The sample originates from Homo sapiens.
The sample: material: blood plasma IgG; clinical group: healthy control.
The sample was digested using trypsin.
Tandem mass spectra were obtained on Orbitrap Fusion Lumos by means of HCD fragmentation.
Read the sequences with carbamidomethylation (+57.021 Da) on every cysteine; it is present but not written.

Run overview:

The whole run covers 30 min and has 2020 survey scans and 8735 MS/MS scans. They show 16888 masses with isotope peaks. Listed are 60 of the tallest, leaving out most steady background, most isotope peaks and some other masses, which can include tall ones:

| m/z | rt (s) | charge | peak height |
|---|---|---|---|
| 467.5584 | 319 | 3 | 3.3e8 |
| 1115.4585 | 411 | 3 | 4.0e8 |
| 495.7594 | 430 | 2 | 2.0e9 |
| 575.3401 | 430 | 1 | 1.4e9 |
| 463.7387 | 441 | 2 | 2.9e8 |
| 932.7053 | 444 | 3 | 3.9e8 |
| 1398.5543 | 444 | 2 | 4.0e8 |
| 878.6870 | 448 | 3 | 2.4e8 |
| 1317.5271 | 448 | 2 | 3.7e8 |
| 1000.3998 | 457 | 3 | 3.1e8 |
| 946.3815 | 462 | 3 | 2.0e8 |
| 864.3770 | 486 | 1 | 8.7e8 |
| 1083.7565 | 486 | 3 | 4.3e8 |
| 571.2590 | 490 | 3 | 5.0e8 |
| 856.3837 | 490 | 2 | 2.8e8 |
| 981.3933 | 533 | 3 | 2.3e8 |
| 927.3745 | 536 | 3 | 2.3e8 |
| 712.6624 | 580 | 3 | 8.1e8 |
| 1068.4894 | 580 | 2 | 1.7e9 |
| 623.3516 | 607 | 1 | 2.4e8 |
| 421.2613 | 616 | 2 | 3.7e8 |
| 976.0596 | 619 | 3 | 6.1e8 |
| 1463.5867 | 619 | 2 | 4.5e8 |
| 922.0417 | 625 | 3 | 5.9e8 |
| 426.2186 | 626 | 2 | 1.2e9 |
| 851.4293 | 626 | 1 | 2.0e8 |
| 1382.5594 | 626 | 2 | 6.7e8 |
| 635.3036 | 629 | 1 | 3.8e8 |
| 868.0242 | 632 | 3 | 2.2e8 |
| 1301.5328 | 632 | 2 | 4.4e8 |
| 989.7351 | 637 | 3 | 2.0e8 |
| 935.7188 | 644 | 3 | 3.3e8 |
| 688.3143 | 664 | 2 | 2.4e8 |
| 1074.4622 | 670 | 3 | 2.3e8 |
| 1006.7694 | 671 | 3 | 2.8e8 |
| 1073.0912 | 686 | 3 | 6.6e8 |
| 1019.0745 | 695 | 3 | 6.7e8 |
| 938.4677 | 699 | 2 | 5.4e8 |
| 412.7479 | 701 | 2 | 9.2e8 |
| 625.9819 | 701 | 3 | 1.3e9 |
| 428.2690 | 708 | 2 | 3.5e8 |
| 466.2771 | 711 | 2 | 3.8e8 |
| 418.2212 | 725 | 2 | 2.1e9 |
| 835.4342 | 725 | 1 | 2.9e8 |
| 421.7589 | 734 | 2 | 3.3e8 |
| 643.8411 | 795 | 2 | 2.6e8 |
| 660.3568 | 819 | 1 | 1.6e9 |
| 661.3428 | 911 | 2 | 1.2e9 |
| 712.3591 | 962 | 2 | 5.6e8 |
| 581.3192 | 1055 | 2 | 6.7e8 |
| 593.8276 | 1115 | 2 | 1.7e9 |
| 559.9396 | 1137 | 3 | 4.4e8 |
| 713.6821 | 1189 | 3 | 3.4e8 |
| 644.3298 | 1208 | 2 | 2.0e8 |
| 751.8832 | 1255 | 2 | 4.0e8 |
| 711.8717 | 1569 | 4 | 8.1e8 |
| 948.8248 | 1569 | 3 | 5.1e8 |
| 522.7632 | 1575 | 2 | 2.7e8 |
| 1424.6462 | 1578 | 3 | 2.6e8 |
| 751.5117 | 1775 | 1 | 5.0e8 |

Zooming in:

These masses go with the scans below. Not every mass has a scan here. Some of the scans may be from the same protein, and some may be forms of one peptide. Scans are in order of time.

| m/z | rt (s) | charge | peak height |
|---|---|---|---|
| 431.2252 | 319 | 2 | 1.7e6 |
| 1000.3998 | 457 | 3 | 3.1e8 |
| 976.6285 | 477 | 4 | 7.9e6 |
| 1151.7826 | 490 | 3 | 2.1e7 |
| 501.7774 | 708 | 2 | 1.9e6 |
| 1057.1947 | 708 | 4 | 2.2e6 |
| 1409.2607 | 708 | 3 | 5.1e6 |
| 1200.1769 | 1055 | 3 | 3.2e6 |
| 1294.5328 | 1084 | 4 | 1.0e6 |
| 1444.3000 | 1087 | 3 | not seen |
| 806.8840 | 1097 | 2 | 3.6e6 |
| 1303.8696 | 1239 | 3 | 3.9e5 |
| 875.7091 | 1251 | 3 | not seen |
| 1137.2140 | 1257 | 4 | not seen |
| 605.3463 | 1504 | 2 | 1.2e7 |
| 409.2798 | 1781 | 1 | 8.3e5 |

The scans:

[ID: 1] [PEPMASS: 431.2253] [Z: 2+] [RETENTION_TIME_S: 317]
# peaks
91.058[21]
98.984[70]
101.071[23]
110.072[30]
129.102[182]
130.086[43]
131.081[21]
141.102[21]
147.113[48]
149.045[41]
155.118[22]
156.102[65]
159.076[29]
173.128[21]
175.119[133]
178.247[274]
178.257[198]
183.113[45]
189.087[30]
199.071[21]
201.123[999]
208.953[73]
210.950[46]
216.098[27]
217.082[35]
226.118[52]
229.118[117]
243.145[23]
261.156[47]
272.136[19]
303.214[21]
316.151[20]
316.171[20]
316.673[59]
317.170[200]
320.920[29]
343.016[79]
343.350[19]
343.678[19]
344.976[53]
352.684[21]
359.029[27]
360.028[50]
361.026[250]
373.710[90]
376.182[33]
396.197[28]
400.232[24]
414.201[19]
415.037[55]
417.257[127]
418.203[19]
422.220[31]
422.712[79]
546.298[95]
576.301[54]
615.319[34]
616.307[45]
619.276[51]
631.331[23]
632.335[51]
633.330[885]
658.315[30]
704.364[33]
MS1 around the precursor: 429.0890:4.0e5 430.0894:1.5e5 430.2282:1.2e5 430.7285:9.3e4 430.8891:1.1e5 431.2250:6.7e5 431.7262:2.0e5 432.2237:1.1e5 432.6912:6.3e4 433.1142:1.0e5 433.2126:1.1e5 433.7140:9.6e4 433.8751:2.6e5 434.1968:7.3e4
Ion assignments:
| m/z | ion |
|---|---|
| 175.119 | y1 |
| 189.087 | SE-CO internal |
| 199.071 | SE-H2O internal |
| 201.123 | a2 |
| 217.082 | SE internal |
| 229.118 | b2 |
| 243.145 | NK internal |
| 303.214 | y2 |
| 316.151 | b3 |
| 317.170 | y5++ |
| 373.710 | y6++ |
| 400.232 | y3-NH3 |
| 417.257 | y3 |
| 422.220 | parent-H2O++ |
| 422.712 | parent-NH3++ |
| 546.298 | y4 |
| 615.319 | y5-H2O |
| 616.307 | y5-NH3 |
| 633.330 | y5 |
Sequences that fit:
- DISENKR (probable)

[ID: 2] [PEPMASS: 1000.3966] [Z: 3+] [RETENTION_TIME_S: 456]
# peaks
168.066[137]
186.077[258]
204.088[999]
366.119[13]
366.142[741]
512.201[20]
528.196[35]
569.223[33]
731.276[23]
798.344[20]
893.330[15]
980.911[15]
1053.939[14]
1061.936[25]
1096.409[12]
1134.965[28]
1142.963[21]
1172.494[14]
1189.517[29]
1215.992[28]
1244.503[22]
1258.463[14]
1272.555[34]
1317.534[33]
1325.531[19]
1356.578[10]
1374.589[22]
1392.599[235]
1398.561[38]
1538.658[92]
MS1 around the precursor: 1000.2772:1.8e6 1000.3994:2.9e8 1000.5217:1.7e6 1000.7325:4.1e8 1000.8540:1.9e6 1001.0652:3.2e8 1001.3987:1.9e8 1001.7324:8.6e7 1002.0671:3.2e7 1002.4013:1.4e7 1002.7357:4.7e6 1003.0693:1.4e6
Ion assignments: no ion series assigned
Sequences that fit: no reliable match

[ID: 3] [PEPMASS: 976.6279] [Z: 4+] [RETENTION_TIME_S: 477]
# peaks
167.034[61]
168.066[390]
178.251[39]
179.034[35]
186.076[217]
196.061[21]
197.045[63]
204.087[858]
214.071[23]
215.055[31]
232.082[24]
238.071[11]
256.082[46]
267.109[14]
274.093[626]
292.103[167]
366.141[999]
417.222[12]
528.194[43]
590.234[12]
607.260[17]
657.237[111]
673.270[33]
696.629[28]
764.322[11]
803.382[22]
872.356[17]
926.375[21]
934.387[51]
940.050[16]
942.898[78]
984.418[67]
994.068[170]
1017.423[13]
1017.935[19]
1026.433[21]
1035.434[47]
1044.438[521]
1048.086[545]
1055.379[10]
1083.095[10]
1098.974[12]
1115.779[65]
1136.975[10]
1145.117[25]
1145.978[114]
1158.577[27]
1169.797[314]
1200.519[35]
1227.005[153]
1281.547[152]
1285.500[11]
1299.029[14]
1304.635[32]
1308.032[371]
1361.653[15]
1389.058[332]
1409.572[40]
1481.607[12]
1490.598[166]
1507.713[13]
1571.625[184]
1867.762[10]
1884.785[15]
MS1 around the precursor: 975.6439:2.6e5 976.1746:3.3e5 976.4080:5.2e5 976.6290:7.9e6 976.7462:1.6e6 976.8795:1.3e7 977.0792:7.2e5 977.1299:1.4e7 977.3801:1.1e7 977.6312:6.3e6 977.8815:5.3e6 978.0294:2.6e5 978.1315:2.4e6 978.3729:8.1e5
Ion assignments: no ion series assigned
Sequences that fit: unidentified

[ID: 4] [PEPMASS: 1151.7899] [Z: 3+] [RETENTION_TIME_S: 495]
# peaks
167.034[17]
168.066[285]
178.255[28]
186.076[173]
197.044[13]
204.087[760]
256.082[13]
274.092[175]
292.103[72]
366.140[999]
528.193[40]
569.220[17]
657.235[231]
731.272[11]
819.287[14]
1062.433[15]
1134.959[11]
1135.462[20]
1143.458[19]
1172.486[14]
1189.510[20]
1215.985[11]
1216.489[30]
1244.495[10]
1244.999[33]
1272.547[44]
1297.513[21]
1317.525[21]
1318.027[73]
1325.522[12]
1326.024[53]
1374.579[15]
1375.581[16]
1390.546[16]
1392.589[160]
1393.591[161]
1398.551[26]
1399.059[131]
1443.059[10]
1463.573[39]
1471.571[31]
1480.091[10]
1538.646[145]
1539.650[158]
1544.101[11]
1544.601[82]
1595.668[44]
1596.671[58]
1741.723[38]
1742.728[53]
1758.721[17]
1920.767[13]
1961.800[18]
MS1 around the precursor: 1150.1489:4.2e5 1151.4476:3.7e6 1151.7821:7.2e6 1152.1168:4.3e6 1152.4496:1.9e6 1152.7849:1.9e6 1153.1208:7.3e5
Ion assignments: no ion series assigned
Sequences that fit: none found

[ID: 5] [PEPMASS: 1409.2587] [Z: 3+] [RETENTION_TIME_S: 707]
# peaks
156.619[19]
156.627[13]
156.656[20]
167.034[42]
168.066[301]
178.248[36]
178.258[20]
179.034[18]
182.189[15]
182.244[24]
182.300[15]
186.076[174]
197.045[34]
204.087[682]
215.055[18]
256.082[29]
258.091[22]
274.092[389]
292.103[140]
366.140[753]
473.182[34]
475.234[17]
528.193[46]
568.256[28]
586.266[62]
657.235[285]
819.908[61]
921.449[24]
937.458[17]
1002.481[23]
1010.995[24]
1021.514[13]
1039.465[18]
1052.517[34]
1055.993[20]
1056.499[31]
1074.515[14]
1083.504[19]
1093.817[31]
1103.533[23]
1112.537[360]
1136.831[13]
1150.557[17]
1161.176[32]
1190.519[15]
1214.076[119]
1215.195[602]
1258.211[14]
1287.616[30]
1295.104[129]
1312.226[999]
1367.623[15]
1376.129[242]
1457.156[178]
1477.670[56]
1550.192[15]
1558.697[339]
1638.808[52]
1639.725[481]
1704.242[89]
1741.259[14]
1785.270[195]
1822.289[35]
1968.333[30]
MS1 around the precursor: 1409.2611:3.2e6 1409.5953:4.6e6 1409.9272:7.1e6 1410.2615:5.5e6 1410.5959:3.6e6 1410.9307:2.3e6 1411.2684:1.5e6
Ion assignments:
| m/z | ion |
|---|---|
| 168.066 | ox HexNAc-2H2O |
| 186.076 | ox HexNAc-H2O |
| 204.087 | ox HexNAc |
| 258.091 | PC internal |
| 274.092 | ox NeuAc-H2O |
| 292.103 | ox NeuAc |
| 366.140 | ox HexHexNAc |
| 473.182 | PCSQ internal |
| 528.193 | ox Hex2HexNAc |
| 568.256 | b5-H2O |
| 586.266 | b5 |
| 657.235 | ox HexHexNAcNeuAc |
| 1010.995 | Y0++ |
| 1021.514 | b9 |
| 1112.537 | Y1++ |
| 1150.557 | b10 |
| 1214.076 | Y2++ |
| 1287.616 | b11 |
| 1295.104 | Y3++ |
| 1376.129 | Y4++ |
| 1457.156 | Y5++ |
Sequences that fit:
- IPCSQPPQIEHGTIN(+2204.77)SSR (probable)
From: Complement factor H (CFH, P08603)

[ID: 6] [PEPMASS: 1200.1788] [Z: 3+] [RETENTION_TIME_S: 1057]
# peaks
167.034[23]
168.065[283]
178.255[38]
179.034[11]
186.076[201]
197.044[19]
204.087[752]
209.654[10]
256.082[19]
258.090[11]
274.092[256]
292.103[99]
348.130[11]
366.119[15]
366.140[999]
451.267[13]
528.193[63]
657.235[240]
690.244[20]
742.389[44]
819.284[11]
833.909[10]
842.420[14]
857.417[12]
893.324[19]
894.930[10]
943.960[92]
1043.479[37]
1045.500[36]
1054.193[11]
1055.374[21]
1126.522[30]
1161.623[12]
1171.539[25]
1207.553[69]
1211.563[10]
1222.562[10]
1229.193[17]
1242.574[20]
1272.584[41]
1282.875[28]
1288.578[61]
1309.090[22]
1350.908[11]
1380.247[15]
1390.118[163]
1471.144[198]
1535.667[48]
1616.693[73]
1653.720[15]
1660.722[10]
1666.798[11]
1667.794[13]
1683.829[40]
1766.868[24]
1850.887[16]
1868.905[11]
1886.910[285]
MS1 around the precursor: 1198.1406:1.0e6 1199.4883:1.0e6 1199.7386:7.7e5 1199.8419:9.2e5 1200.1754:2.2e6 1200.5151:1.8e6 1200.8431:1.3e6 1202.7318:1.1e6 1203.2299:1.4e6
Ion assignments:
| m/z | ion |
|---|---|
| 168.065 | ox HexNAc-2H2O |
| 186.076 | ox HexNAc-H2O |
| 204.087 | ox HexNAc |
| 274.092 | ox NeuAc-H2O |
| 292.103 | ox NeuAc |
| 366.140 | ox HexHexNAc |
| 451.267 | y3 |
| 528.193 | ox Hex2HexNAc |
| 657.235 | ox HexHexNAcNeuAc |
| 742.389 | y5 |
| 842.420 | Y0++ |
| 857.417 | y6 |
| 943.960 | Y1++ |
| 1043.479 | y8 |
| 1045.500 | Y2++ |
| 1126.522 | Y3++ |
| 1171.539 | y9 |
| 1207.553 | Y4++ |
| 1272.584 | y10 |
| 1288.578 | Y5++ |
| 1683.829 | Y0 |
| 1886.910 | Y1 |
Sequences that fit:
- LAN(+1913.68)LTQGEDQYYLR as its M+1 isotope (probable)
From: Clusterin (CLU, P10909)

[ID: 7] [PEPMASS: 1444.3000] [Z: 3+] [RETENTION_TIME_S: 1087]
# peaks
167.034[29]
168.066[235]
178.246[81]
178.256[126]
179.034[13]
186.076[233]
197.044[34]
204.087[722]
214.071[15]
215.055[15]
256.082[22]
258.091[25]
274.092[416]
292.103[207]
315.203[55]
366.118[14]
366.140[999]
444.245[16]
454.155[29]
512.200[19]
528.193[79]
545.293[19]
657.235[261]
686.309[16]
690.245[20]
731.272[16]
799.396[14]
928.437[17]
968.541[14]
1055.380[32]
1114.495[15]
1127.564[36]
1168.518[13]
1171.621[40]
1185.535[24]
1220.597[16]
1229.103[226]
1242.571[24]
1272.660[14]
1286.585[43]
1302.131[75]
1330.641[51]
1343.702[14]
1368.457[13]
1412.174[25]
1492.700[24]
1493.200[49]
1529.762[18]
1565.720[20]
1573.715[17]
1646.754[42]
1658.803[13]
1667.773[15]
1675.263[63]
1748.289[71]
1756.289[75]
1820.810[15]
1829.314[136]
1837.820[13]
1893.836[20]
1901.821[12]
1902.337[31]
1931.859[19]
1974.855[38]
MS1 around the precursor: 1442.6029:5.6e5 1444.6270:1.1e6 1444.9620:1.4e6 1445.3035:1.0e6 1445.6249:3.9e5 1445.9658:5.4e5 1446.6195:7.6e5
Ion assignments:
| m/z | ion |
|---|---|
| 168.066 | ox HexNAc-2H2O |
| 186.076 | ox HexNAc-H2O |
| 204.087 | ox HexNAc |
| 315.203 | y3 |
| 366.140 | ox HexHexNAc |
| 444.245 | y4 |
| 512.200 | ox HexHexNAcFuc |
| 528.193 | ox Hex2HexNAc |
| 545.293 | y5 |
| 686.309 | b7 |
| 799.396 | b8 |
| 928.437 | b9 |
| 968.541 | y9 |
| 1114.495 | b11 |
| 1127.564 | Y0++ |
| 1168.518 | b12-NH3 |
| 1185.535 | b12 |
| 1229.103 | Y1++ |
| 1286.585 | b13 |
| 1302.131 | Y1+Fuc++ |
| 1330.641 | Y2++ |
| 1492.700 | Y4++ |
| 1493.200 | Y4++ isotope |
| 1573.715 | Y5++ |
Sequences that fit:
- ADGTVNQIEGEATPVNLTEPAK, glycosylated (about 2077 Da of glycan, composition uncertain) (probable)
From: Apolipoprotein D (APOD, P05090)

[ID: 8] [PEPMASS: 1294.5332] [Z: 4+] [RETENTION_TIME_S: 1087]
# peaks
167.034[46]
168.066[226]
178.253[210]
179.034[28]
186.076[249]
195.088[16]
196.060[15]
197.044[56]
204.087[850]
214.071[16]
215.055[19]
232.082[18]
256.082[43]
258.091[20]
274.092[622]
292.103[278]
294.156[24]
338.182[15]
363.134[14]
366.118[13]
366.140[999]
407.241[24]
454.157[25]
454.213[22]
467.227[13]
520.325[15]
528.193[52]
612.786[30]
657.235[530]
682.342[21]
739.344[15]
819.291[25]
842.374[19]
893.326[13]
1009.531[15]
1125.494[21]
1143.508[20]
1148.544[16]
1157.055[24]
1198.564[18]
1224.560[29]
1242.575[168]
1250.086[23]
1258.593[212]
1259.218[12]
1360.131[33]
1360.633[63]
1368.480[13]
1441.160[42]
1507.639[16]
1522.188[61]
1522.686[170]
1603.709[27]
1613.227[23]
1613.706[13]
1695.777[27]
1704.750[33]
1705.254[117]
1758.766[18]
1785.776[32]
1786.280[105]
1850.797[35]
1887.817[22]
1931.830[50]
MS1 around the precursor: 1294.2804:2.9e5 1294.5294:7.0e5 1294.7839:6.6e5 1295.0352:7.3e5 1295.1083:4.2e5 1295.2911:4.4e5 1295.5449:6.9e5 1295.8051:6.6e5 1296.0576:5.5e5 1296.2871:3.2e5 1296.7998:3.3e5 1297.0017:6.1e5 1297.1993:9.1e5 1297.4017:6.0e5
Ion assignments:
| m/z | ion |
|---|---|
| 168.066 | ox HexNAc-2H2O |
| 186.076 | ox HexNAc-H2O |
| 195.088 | b2 |
| 204.087 | ox HexNAc |
| 274.092 | ox NeuAc-H2O |
| 292.103 | ox NeuAc |
| 294.156 | b3 |
| 338.182 | y2 |
| 366.140 | ox HexHexNAc |
| 407.241 | b4 |
| 467.227 | y3 |
| 520.325 | b5 |
| 528.193 | ox Hex2HexNAc |
| 657.235 | ox HexHexNAcNeuAc |
| 1009.531 | b10 |
| 1157.055 | Y0++ |
| 1258.593 | Y1++ |
| 1360.131 | Y2++ |
| 1360.633 | Y2++ isotope |
| 1441.160 | Y3++ |
| 1522.188 | Y4++ |
| 1522.686 | Y4++ isotope |
Sequences that fit:
- HGVIISSTVDTYEN(+2861.00)GSSVEYR as its M+1 isotope (probable)
From: Coagulation factor XIII B chain (F13B, P05160)

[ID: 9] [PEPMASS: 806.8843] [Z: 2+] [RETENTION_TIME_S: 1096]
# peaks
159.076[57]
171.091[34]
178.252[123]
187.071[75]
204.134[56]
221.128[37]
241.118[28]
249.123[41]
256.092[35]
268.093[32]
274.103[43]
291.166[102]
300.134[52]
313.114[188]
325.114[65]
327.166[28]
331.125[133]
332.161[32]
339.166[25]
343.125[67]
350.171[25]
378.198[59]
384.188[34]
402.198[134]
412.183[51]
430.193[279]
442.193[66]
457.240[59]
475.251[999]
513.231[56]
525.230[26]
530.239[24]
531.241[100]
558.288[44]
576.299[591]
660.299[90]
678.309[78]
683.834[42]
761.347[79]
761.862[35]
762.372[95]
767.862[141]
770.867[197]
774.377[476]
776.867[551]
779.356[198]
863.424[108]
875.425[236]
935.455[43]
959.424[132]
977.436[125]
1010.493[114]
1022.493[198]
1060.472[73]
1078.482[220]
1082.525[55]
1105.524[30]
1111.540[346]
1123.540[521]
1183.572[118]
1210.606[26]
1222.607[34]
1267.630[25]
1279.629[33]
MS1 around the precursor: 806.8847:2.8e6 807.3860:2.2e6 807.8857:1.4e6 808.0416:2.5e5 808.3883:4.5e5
Ion assignments:
| m/z | ion |
|---|---|
| 457.240 | y4-H2O |
| 475.251 | y4 |
| 863.424 | y8 |
| 1010.493 | y9 |
| 1022.493 | b9 |
Sequences that fit:
- ETSQRFSSVDEQAK as its M+1 isotope (outside chance)
From: Unconventional myosin-IXa (MYO9A, B2RTY4), if the peptide is right

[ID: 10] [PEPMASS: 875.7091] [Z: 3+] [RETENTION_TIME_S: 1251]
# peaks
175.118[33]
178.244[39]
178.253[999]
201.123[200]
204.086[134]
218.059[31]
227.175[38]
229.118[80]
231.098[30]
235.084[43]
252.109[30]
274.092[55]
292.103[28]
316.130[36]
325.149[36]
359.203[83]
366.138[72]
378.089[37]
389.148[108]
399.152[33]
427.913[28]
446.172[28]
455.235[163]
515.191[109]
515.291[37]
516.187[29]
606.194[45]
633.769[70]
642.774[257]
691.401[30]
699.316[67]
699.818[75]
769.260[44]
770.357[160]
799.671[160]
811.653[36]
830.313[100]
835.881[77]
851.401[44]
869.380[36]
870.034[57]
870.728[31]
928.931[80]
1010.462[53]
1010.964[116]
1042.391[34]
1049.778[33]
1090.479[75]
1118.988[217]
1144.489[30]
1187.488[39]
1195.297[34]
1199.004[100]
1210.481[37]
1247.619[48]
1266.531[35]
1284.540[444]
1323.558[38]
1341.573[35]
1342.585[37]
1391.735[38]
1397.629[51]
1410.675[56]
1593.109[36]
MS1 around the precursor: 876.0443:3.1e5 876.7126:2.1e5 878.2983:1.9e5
Ion assignments:
| m/z | ion |
|---|---|
| 201.123 | a2 |
| 218.059 | CG internal |
| 229.118 | b2 |
| 252.109 | NH internal |
| 316.130 | PW(+31.99) internal |
| 378.089 | CGC internal |
| 389.148 | b3 |
| 446.172 | b4 |
| 455.235 | y4 |
| 515.191 | PGCAE internal |
| 606.194 | b5 |
| 633.769 | y11-H2O++ |
| 642.774 | y11++ |
| 699.316 | y12++ |
| 699.818 | y12++ isotope |
| 769.260 | b6 |
| 770.357 | y6 |
| 799.671 | y21+++ |
| 835.881 | y15++ |
| 870.034 | parent-NH3+++ |
| 928.931 | y17++ |
| 1010.462 | y18++ |
| 1010.964 | y18++ isotope |
| 1042.391 | b9 |
| 1090.479 | y19++ |
| 1118.988 | y20++ |
| 1187.488 | y10 |
| 1199.004 | y21++ |
| 1210.481 | b11-H2O |
| 1266.531 | y11-H2O |
| 1284.540 | y11 |
| 1323.558 | b12-H2O |
| 1341.573 | b12 |
| 1342.585 | b12 isotope |
| 1397.629 | y12 |
Sequences that fit:
- DLCGCYSVSSVLPGCAEPW(+31.99)NHGK (probable)
From: Immunoglobulin heavy constant alpha 1 (IGHA1, P01876)

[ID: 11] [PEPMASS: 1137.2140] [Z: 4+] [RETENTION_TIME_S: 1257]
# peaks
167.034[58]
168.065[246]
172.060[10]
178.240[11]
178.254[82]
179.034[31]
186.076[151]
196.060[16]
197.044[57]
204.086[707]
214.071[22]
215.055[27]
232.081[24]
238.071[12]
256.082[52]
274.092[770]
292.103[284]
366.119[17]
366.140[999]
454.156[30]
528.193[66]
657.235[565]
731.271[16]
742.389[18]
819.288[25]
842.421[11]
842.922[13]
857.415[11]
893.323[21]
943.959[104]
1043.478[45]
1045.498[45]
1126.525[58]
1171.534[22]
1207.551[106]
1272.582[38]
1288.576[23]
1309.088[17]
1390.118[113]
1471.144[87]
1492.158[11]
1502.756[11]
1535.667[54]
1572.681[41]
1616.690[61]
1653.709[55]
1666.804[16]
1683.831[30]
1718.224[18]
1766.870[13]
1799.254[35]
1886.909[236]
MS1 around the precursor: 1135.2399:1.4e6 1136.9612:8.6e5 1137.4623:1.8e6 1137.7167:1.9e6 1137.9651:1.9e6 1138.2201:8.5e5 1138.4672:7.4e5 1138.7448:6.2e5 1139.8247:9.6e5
Ion assignments:
| m/z | ion |
|---|---|
| 168.065 | ox HexNAc-2H2O |
| 186.076 | ox HexNAc-H2O |
| 204.086 | ox HexNAc |
| 274.092 | ox NeuAc-H2O |
| 292.103 | ox NeuAc |
| 366.140 | ox HexHexNAc |
| 528.193 | ox Hex2HexNAc |
| 657.235 | ox HexHexNAcNeuAc |
| 742.389 | y5 |
| 842.421 | Y0++ |
| 842.922 | Y0++ isotope |
| 857.415 | y6 |
| 943.959 | Y1++ |
| 1043.478 | y8 |
| 1045.498 | Y2++ |
| 1126.525 | Y3++ |
| 1171.534 | y9 |
| 1207.551 | Y4++ |
| 1272.582 | y10 |
| 1288.576 | Y5++ |
| 1683.831 | Y0 |
| 1886.909 | Y1 |
Sequences that fit:
- LAN(+2861.00)LTQGEDQYYLR as its M+1 isotope (probable)
From: Clusterin (CLU, P10909)

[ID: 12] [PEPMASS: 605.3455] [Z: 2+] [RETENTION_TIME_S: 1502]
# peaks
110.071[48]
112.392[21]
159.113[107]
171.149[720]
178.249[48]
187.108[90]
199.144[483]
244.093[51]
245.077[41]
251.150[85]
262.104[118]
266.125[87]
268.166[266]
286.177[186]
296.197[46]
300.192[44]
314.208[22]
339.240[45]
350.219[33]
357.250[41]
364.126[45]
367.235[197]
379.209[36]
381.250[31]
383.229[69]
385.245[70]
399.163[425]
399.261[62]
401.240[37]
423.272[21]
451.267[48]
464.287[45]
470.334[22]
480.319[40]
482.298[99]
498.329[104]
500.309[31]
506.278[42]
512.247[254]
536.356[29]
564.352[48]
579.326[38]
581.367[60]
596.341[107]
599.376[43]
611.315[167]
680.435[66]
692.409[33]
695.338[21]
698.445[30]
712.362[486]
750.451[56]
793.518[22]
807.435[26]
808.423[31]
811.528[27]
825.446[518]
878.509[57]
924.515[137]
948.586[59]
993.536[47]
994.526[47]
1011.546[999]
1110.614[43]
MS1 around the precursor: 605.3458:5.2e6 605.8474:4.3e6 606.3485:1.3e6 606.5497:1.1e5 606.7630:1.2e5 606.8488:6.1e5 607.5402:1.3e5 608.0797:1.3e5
Ion assignments:
| m/z | ion |
|---|---|
| 110.071 | Imm-H |
| 159.113 | VS-CO internal |
| 171.149 | a2 |
| 187.108 | VS internal |
| 199.144 | b2 |
| 244.093 | y2-H2O |
| 245.077 | y2-NH3 |
| 251.150 | LH internal |
| 262.104 | y2 |
| 266.125 | HQ internal |
| 268.166 | b3-H2O |
| 286.177 | b3 |
| 296.197 | VLT-H2O internal |
| 300.192 | SVL internal |
| 314.208 | VLT internal |
| 350.219 | VLH internal |
| 357.250 | a4 |
| 367.235 | b4-H2O |
| 379.209 | LHQ internal |
| 385.245 | b4 |
| 399.163 | y3 |
| 399.261 | VSVL internal |
| 401.240 | SVLT internal |
| 451.267 | TVLH internal |
| 470.334 | a5 |
| 480.319 | b5-H2O |
| 498.329 | b5 |
| 506.278 | y9++ |
| 512.247 | y4 |
| 581.367 | b6-H2O |
| 596.341 | parent-H2O++ |
| 599.376 | b6 |
| 611.315 | y5 |
| 680.435 | b7-H2O |
| 695.338 | y6-NH3 |
| 698.445 | b7 |
| 712.362 | y6 |
| 793.518 | b8-H2O |
| 807.435 | y7-H2O |
| 808.423 | y7-NH3 |
| 811.528 | b8 |
| 825.446 | y7 |
| 924.515 | y8 |
| 948.586 | b9 |
| 993.536 | y9-H2O |
| 994.526 | y9-NH3 |
| 1011.546 | y9 |
| 1110.614 | y10 |
Sequences that fit:
- VVSVLTVLHQD (secure)
From: Immunoglobulin gamma-1 heavy chain (P0DOX5) (or a close relative)

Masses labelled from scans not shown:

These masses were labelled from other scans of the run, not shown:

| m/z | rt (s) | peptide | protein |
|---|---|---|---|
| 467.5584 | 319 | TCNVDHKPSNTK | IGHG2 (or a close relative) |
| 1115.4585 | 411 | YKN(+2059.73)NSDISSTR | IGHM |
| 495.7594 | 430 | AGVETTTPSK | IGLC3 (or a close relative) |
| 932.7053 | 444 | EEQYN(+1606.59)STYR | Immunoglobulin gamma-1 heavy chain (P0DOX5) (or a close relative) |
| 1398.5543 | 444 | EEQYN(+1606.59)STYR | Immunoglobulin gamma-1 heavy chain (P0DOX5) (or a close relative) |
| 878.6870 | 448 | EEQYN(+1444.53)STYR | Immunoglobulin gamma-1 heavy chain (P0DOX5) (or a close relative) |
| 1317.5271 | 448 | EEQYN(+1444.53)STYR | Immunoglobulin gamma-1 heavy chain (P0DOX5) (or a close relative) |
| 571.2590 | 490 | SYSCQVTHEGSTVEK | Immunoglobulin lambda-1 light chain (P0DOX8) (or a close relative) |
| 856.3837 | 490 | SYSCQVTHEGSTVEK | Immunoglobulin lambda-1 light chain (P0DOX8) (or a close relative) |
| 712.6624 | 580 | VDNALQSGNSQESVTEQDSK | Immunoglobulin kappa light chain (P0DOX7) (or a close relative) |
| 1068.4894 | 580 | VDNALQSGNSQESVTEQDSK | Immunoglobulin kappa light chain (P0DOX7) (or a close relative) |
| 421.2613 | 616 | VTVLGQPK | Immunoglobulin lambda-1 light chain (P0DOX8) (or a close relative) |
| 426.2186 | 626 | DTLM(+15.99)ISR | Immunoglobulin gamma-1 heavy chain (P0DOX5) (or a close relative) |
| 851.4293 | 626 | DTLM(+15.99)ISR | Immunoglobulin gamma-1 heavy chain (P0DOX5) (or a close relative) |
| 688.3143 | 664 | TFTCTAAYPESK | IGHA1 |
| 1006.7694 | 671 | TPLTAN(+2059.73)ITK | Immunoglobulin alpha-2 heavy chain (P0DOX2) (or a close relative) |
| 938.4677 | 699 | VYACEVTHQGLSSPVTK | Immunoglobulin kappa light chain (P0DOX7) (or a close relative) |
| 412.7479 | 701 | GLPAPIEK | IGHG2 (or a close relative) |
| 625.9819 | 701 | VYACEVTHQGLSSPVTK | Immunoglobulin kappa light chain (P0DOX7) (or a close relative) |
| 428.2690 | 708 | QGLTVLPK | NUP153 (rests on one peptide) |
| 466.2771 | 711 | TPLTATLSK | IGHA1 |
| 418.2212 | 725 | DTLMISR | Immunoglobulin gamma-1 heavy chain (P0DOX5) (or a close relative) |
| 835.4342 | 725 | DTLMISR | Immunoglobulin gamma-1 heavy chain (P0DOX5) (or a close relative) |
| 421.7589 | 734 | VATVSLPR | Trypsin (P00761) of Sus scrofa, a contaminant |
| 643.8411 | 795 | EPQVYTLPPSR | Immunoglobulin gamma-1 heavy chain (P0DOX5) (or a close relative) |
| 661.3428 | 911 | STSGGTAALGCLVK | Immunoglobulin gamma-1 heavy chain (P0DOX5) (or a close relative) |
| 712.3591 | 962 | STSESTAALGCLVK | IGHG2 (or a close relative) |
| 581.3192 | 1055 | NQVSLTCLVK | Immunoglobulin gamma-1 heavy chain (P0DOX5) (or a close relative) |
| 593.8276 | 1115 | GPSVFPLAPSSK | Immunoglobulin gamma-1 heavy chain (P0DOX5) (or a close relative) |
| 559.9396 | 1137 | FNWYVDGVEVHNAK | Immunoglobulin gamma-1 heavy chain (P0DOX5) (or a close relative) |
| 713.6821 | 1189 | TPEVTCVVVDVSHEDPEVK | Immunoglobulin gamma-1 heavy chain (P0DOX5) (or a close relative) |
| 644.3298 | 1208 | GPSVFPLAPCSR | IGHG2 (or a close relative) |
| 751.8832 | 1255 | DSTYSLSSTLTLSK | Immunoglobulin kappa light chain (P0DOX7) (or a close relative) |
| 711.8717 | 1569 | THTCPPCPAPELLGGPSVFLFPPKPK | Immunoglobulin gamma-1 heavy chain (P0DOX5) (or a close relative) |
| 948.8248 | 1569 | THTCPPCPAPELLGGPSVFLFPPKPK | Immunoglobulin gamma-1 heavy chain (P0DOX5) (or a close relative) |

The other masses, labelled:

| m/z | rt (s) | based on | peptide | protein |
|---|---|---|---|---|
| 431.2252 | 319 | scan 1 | DISENKR | - |
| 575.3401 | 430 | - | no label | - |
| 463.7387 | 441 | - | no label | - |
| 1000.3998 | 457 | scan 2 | no label | - |
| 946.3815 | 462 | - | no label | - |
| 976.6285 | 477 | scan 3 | no label | - |
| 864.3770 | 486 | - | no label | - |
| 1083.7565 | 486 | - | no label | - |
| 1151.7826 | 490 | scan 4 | no label | - |
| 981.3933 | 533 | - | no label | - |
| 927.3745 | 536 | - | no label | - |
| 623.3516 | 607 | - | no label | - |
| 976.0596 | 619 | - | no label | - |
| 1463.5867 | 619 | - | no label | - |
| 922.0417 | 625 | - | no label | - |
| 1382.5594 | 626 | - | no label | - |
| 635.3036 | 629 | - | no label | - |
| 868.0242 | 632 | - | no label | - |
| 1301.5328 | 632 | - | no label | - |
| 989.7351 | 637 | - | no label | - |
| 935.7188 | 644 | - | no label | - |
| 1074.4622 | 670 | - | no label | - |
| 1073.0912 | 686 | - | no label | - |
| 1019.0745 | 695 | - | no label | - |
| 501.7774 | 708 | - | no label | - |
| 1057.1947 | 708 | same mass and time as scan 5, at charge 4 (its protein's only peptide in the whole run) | IPCSQPPQIEHGTIN(+2204.77)SSR | CFH (rests on one peptide) |
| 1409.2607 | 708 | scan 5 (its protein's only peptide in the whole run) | IPCSQPPQIEHGTIN(+2204.77)SSR | CFH (rests on one peptide) |
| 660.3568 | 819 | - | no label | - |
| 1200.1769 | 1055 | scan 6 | LAN(+1913.68)LTQGEDQYYLR as its M+1 isotope | CLU |
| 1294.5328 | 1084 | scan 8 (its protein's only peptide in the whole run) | HGVIISSTVDTYEN(+2861.00)GSSVEYR as its M+1 isotope | F13B (rests on one peptide) |
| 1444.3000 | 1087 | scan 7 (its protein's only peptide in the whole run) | ADGTVNQIEGEATPVNLTEPAK carrying about 2077 Da of N-glycan of unsettled composition | APOD (rests on one peptide) |
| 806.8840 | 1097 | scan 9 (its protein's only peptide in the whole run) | ETSQRFSSVDEQAK as its M+1 isotope (only a guess) | MYO9A, if the peptide is right (rests on one peptide) |
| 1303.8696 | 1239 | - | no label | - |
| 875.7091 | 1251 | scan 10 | DLCGCYSVSSVLPGCAEPW(+31.99)NHGK | IGHA1 |
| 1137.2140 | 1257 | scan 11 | LAN(+2861.00)LTQGEDQYYLR as its M+1 isotope | CLU |
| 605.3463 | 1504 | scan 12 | VVSVLTVLHQD | Immunoglobulin gamma-1 heavy chain (P0DOX5) (or a close relative) |
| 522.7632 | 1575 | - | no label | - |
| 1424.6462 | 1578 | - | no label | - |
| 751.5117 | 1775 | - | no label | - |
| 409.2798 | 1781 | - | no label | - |